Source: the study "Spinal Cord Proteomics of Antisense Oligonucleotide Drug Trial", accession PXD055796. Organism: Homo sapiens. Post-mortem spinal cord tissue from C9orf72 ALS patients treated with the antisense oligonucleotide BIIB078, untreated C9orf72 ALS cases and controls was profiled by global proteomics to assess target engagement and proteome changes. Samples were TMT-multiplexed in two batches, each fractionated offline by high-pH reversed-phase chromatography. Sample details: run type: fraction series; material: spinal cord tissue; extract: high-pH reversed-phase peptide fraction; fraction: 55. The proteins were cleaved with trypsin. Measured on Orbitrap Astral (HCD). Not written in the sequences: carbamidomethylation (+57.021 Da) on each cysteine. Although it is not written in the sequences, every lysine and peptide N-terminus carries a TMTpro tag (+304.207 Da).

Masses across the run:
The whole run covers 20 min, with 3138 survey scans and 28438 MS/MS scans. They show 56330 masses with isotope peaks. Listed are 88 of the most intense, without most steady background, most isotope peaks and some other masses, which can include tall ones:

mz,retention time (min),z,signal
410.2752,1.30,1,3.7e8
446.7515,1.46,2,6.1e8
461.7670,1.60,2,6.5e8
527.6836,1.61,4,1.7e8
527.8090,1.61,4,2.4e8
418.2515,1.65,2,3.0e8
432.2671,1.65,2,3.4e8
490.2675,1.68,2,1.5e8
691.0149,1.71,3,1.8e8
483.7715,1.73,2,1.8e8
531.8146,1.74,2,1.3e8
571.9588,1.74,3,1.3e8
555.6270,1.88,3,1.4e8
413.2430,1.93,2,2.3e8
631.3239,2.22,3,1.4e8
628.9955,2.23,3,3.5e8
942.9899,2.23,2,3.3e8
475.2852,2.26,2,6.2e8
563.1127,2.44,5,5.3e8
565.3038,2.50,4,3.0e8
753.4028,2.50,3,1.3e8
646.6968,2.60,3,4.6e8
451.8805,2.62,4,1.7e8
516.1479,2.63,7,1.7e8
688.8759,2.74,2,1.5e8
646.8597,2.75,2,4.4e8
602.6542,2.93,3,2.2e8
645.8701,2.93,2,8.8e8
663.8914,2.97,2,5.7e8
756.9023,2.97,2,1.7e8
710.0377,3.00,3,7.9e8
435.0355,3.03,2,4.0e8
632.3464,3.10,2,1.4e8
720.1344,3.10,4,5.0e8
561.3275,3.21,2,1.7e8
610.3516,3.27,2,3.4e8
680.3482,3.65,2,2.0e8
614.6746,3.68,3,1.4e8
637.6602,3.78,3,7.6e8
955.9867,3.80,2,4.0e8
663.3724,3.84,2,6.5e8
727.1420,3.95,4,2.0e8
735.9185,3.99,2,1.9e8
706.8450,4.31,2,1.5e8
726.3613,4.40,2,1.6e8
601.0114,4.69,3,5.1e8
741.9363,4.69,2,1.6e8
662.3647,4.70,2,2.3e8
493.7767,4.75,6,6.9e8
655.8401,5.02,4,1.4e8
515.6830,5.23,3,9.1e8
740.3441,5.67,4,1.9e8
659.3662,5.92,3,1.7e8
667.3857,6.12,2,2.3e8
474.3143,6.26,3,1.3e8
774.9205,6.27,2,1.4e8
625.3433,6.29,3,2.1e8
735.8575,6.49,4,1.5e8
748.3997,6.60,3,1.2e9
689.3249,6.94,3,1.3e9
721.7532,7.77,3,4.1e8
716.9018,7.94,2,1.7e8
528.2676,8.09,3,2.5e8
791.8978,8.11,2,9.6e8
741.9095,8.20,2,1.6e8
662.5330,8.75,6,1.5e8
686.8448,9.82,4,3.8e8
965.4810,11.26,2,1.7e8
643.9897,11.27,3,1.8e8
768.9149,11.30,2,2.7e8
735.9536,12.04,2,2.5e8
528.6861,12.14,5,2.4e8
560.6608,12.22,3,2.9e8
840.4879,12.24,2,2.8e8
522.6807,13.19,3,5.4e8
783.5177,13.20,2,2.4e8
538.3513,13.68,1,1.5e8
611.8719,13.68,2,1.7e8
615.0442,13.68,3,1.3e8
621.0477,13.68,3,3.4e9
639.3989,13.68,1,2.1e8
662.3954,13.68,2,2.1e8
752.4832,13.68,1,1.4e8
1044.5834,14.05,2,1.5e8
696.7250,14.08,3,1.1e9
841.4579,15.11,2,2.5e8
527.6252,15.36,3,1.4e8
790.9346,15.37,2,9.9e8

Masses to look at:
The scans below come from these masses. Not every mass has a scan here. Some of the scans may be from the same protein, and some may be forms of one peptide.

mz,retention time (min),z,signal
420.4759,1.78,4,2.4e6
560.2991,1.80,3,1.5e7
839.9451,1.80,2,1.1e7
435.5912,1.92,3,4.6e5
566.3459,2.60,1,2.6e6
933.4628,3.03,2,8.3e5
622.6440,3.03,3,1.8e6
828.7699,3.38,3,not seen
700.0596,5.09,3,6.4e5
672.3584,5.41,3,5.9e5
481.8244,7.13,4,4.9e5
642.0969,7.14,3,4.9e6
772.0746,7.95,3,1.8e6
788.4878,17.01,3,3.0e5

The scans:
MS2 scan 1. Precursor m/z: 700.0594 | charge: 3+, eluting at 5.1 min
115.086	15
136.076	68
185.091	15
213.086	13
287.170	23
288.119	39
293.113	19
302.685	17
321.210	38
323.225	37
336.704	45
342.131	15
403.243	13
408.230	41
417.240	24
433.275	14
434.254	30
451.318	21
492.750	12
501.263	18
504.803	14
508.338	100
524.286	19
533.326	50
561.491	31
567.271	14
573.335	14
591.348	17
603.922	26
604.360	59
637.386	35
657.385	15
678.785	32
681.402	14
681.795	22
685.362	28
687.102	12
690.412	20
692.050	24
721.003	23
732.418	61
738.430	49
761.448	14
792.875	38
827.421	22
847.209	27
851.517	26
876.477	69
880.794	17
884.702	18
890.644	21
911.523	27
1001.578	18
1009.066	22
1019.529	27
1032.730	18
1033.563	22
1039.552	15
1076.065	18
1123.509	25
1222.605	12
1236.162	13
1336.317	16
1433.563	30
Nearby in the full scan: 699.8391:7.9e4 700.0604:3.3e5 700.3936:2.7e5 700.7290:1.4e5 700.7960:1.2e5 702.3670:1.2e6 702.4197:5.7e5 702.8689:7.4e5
Candidate: EVAQTADARLTEGK as its M+1 isotope (fairly confident)
What each peak is:
| m/z | ion |
|---|---|
| 508.338 | y2 |
| 732.418 | b4 |
| 604.360 | b3 |
| 533.326 | b2 |
| 738.430 | y4 |
| 288.119 | int(TAD) |
| 637.386 | y3 |
| 434.254 | b1 |
| 1019.529 | b7 |
| 851.517 | y5 |
| 451.318 | y1 |

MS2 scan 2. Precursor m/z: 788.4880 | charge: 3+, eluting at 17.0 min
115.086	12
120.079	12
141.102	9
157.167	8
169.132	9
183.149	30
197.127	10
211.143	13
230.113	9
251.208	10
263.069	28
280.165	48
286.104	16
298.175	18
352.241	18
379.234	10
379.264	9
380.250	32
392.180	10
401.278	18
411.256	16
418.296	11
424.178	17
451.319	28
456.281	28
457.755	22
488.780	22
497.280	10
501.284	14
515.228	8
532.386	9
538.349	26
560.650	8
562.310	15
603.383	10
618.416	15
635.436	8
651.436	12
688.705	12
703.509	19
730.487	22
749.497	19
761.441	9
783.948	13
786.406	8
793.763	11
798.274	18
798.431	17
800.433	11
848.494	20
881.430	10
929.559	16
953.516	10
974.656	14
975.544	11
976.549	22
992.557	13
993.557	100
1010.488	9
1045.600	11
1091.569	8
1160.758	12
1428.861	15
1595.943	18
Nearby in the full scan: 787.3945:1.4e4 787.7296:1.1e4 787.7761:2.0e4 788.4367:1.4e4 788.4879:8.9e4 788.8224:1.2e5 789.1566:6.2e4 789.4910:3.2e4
Candidate: LLSLM(+15.99)DPLLPLSVLSK (fairly confident)
What each peak is:
| m/z | ion |
|---|---|
| 993.557 | b6 |
| 280.165 | int(PLS-18) |
| 451.319 | y1 |
| 538.349 | y2 |
| 298.175 | int(PLS) |
| 1595.943 | b12-18 |
| 929.559 | b6-64 |
| 618.416 | b3 |
| 651.436 | y3 |
| 1160.758 | y8 |
| 975.544 | b6-18 |
| 418.296 | b1 |

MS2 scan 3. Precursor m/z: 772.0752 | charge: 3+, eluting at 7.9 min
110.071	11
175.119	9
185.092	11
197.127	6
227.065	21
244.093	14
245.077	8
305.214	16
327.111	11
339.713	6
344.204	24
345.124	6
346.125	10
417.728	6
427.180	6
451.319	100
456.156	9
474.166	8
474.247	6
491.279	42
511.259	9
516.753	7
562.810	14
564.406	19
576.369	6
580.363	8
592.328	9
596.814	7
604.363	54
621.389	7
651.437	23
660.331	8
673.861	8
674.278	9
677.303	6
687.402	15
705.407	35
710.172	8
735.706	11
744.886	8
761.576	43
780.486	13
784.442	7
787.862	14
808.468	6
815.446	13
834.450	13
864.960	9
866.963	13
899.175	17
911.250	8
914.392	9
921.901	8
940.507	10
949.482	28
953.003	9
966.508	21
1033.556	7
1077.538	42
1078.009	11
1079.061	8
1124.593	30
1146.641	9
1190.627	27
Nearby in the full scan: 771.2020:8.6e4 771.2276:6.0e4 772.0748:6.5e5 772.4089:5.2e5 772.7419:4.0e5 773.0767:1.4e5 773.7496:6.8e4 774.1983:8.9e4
Candidate: ADLTEDQLPSCESLK (confident)
What each peak is:
| m/z | ion |
|---|---|
| 451.319 | y1 |
| 604.363 | b3 |
| 1077.538 | b7 |
| 491.279 | b2 |
| 705.407 | b4 |
| 1124.593 | y7 |
| 949.482 | b6 |
| 1190.627 | b8 |
| 651.437 | y3 |
| 227.065 | int(ED-18) |
| 564.406 | y2 |
| 305.214 | whole tag |
| 687.402 | b4-18 |
| 244.093 | int(DQ) |
| 562.810 | y7^2+ |
| 834.450 | b5 |
| 780.486 | y4 |
| 185.092 | int(PS) |
| 327.111 | int(PSC-18) |
| 940.507 | y5 |
| 346.125 | int(TED) |
| 674.278 | int(PSCESL) |
| 245.077 | int(ED) |
| 474.166 | int(PSCE) |
| 345.124 | int(PSC) |
| 576.369 | a3 |

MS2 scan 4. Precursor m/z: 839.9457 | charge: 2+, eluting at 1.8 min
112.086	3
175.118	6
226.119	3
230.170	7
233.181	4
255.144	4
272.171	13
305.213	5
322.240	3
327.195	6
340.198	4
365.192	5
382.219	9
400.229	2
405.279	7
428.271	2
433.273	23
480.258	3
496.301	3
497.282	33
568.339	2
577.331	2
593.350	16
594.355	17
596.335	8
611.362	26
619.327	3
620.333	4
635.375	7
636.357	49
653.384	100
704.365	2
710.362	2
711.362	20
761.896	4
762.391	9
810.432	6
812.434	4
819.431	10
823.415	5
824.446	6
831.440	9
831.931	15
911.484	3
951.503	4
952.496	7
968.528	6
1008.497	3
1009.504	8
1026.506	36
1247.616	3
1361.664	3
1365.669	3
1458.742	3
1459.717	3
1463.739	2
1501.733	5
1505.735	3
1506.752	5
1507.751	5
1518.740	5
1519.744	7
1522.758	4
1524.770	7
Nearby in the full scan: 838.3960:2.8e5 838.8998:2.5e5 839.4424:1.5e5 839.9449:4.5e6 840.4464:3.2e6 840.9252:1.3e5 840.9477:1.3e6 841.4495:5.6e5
Candidate: QYDISDPQRPR (confident)
What each peak is:
| m/z | ion |
|---|---|
| 653.384 | y5 |
| 636.357 | y5-17 |
| 1026.506 | b6 |
| 433.273 | b1 |
| 711.362 | b3 |
| 272.171 | y2 |
| 382.219 | int(PQR) |
| 596.335 | b2 |
| 405.279 | a1 |
| 824.446 | b4 |
| 968.528 | y8 |
| 327.195 | y5^2+ |
| 175.118 | y1 |
| 305.213 | whole tag |
| 255.144 | y2-17 |
| 951.503 | y8-17 |
| 911.484 | b5 |
| 1008.497 | b6-18 |
| 226.119 | int(PQ) |
| 112.086 | immonium R-17 |
| 704.365 | b9^2+ |
| 428.271 | y3 |
| 568.339 | a2 |

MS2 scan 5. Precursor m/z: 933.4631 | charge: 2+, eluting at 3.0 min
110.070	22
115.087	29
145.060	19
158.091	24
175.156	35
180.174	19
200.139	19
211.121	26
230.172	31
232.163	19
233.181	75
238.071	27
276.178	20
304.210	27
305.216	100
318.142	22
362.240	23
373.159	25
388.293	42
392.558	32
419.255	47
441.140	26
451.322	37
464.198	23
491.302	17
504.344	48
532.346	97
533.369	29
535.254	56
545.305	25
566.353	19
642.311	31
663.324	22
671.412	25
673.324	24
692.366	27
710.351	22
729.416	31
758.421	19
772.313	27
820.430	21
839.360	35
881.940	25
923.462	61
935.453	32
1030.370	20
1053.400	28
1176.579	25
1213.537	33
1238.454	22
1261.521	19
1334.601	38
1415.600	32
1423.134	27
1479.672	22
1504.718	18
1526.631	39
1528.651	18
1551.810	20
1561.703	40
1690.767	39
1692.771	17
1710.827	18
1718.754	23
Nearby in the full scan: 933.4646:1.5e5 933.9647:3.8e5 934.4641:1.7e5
Candidate: GGICQDYDSDK (confident)
What each peak is:
| m/z | ion |
|---|---|
| 305.216 | whole tag |
| 532.346 | b3 |
| 504.344 | a3 |
| 419.255 | b2 |
| 1334.601 | y8 |
| 451.322 | y1 |
| 1213.537 | b8 |
| 935.453 | b6 |
| 1415.600 | b10 |
| 692.366 | b4 |
| 362.240 | b1 |
| 820.430 | b5 |
| 566.353 | y2 |
| 1504.718 | y10 |

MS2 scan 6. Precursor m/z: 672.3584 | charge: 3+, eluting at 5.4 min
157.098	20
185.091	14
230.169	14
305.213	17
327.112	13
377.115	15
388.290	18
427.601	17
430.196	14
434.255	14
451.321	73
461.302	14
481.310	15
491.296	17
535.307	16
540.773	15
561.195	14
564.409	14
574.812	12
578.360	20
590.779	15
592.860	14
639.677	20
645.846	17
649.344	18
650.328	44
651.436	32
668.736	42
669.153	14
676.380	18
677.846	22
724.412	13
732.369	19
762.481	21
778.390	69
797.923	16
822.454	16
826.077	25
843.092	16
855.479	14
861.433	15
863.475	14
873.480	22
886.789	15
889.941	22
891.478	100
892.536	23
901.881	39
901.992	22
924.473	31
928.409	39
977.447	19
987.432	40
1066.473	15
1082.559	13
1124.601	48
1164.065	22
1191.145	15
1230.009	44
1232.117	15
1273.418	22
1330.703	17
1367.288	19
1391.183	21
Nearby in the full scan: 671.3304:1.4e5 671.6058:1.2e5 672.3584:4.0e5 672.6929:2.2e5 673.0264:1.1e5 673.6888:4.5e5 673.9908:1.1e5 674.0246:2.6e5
Relative to scan 3, this peptide measures about 299.15 Da lighter. The peaks in common include scan 3's y1, y2, y3 and y7. Moved by the same mass: scan 3's b5 to 535.307 (b2 here), b6 to 650.328 (b3 here), b7 to 778.390 (b4 here), b8 to 891.478 (b5 here).
Candidate: TEDQLPSCESLK (confident)
What each peak is:
| m/z | ion |
|---|---|
| 891.478 | b5 |
| 451.321 | y1 |
| 778.390 | b4 |
| 1124.601 | y7 |
| 650.328 | b3 |
| 651.436 | y3 |
| 873.480 | b5-18 |
| 762.481 | y4-18 |
| 732.369 | y10-17^2+ |
| 305.213 | whole tag |
| 535.307 | b2 |
| 377.115 | int(SCE) |
| 561.195 | int(PSCES) |
| 564.409 | y2 |

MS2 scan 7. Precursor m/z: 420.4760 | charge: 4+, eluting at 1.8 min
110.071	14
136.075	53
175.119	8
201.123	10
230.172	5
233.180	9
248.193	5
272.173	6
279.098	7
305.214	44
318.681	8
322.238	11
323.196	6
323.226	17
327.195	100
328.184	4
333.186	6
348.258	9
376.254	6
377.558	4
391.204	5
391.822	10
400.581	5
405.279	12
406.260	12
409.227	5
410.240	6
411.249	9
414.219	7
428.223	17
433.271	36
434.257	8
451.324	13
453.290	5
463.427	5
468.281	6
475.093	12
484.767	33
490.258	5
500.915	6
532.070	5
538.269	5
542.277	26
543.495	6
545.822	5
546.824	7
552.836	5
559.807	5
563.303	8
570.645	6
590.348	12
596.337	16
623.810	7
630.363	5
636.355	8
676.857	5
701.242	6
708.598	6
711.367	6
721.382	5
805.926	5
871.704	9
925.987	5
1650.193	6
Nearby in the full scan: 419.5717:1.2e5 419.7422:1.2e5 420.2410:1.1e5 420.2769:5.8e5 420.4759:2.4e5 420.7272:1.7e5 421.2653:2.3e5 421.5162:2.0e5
Same neutral mass as scan 4, in a different charge state and at about the same time. Recurring here: scan 4's b1, b2, b3, y1, y2 and y5^2+.
Candidate: QYDISDPQRPR (confident)
What each peak is:
| m/z | ion |
|---|---|
| 327.195 | y5^2+ |
| 136.075 | immonium Y |
| 305.214 | whole tag |
| 433.271 | b1 |
| 484.767 | y8^2+ |
| 542.277 | y9^2+ |
| 428.223 | y7^2+ |
| 596.337 | b2 |
| 405.279 | a1 |
| 201.123 | int(IS) |
| 411.249 | y3-17 |
| 636.355 | y5-17 |
| 175.119 | y1 |
| 318.681 | y5-17^2+ |
| 279.098 | int(YD) |
| 623.810 | y10^2+ |
| 272.173 | y2 |
| 711.367 | b3 |

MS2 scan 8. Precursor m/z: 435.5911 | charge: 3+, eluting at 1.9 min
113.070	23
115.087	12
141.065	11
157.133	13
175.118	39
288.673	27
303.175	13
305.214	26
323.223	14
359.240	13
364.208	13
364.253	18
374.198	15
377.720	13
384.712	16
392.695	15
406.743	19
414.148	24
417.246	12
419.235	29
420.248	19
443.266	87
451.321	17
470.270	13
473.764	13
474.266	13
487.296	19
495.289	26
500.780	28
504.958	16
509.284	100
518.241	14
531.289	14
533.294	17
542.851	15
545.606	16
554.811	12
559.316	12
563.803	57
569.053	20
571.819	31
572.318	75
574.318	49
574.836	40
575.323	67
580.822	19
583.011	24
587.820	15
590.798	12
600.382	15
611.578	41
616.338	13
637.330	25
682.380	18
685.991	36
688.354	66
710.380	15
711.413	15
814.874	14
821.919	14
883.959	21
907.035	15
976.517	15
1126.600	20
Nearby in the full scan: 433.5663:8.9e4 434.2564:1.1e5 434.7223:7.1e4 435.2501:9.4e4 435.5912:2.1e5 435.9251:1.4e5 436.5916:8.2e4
Candidate: DRELQALR (confident)
What each peak is:
| m/z | ion |
|---|---|
| 509.284 | b6^2+ |
| 443.266 | y7^2+ |
| 688.354 | b3-17 |
| 175.118 | y1 |
| 288.673 | b2^2+ |
| 305.214 | whole tag |
| 487.296 | y4 |
| 600.382 | y5 |
| 711.413 | y6-18 |
| 474.266 | b5^2+ iso1 |
| 470.270 | y4-17 |
| 359.240 | y3 |
| 473.764 | b5^2+ |
| 559.316 | b2-17 |

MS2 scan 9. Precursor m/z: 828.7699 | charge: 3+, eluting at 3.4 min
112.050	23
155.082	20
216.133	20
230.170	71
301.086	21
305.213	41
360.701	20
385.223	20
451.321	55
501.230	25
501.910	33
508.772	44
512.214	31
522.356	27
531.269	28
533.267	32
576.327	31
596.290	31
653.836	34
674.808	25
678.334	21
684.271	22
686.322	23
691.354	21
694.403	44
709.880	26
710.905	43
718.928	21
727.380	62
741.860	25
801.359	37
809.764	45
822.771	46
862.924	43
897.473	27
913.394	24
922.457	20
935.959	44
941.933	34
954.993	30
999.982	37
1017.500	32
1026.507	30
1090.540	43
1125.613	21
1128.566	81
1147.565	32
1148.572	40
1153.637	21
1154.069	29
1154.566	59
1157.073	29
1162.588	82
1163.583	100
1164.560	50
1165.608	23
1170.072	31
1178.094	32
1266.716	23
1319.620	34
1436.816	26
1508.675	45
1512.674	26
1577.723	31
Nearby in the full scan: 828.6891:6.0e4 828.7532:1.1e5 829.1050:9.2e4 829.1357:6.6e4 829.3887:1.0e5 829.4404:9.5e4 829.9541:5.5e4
Candidate: GVDDNQDYNRPVINEK (tentative)
What each peak is:
| m/z | ion |
|---|---|
| 451.321 | y1 |
| 822.771 | prec-18^3+ |
| 694.403 | y3 |
| 305.213 | whole tag |
| 1017.500 | b15^2+ |
| 576.327 | b3 |
| 954.993 | y13^2+ |
| 897.473 | y12^2+ |
| 1436.816 | y9 |
| 691.354 | b4 |

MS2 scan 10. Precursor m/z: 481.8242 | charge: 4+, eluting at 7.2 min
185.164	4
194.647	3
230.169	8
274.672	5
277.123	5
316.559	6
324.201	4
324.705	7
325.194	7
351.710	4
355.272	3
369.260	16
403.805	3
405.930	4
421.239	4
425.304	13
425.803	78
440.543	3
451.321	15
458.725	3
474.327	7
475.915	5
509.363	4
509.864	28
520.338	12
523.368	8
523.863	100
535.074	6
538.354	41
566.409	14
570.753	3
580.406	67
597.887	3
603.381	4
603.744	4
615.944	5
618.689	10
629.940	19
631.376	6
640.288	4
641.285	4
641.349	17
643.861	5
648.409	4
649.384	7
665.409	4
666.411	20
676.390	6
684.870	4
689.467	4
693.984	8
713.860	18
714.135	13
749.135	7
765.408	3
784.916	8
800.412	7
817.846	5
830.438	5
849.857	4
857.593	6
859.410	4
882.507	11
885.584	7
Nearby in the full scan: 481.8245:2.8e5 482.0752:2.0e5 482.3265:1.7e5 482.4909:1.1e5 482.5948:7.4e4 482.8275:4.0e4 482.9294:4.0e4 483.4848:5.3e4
Candidate: KIPVLVQSK (confident)
What each peak is:
| m/z | ion |
|---|---|
| 523.863 | b4^2+ |
| 425.803 | b2^2+ |
| 580.406 | b5^2+ |
| 538.354 | y2 |
| 666.411 | y3 |
| 629.940 | b6^2+ |
| 369.260 | b1^2+ |
| 451.321 | y1 |
| 520.338 | y2-18 |
| 324.705 | y3-18^2+ |
| 474.327 | b3^2+ |
| 649.384 | y3-17 |
| 325.194 | y3-17^2+ |
| 648.409 | y3-18 |

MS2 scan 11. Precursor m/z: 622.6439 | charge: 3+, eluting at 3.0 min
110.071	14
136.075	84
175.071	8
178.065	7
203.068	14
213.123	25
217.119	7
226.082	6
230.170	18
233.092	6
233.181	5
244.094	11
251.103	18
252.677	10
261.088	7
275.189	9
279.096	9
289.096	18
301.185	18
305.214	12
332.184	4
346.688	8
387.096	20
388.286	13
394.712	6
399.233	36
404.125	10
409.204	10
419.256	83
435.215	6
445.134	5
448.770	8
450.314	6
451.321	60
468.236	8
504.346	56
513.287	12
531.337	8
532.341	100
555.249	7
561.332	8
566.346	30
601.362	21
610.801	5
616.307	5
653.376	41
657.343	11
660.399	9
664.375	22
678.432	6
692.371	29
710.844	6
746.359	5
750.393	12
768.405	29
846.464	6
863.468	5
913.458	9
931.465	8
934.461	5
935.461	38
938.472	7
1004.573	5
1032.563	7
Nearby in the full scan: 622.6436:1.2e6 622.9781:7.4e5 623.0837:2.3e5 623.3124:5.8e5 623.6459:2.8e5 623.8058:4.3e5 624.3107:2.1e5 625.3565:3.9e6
The same neutral mass as scan 5, at another charge and at about the same time. Recurring here: that scan's b2, b3, b4, b6, y1 and y2.
Candidate: GGICQDYDSDK (confident)
What each peak is:
| m/z | ion |
|---|---|
| 532.341 | b3 |
| 136.075 | immonium Y |
| 419.256 | b2 |
| 451.321 | y1 |
| 504.346 | a3 |
| 653.376 | y3 |
| 935.461 | b6 |
| 566.346 | y2 |
| 768.405 | y4 |
| 692.371 | b4 |
| 664.375 | a4 |
| 251.103 | int(DY-28) |
| 289.096 | int(CQ) |
| 203.068 | int(DS) |
| 750.393 | y4-18 |
| 305.214 | whole tag |
| 244.094 | int(QD) |
| 404.125 | int(CQD) |
| 913.458 | y5-18 |
| 279.096 | int(DY) |
| 931.465 | y5 |
| 175.071 | int(DS-28) |

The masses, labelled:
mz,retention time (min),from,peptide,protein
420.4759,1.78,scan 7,QYDISDPQRPR,SELENBP1
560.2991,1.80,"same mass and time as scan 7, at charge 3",QYDISDPQRPR,SELENBP1
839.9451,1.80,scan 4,QYDISDPQRPR,SELENBP1
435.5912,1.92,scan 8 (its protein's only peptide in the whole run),DRELQALR,KIF1C (rests on one peptide)
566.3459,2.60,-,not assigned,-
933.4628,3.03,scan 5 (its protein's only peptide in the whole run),GGICQDYDSDK,CPNE6 (rests on one peptide)
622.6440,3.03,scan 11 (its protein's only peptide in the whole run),GGICQDYDSDK,CPNE6 (rests on one peptide)
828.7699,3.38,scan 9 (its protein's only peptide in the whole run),GVDDNQDYNRPVINEK (only a guess),"CEP170, if the peptide is right (rests on one peptide)"
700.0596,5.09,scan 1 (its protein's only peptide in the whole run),EVAQTADARLTEGK as its M+1 isotope,PLCG1 (rests on one peptide)
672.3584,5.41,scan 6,TEDQLPSCESLK,PGAM1
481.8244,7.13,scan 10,KIPVLVQSK,GTPBP1
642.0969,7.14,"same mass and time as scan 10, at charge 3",KIPVLVQSK,GTPBP1
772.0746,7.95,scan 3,ADLTEDQLPSCESLK,PGAM1
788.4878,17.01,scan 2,LLSLM(+15.99)DPLLPLSVLSK,LIPE

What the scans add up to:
- Scans 3 and 6: 2 peptides of Phosphoglycerate mutase 1 (PGAM1, P18669). These scans cover residues 143-157 of its 254 residues.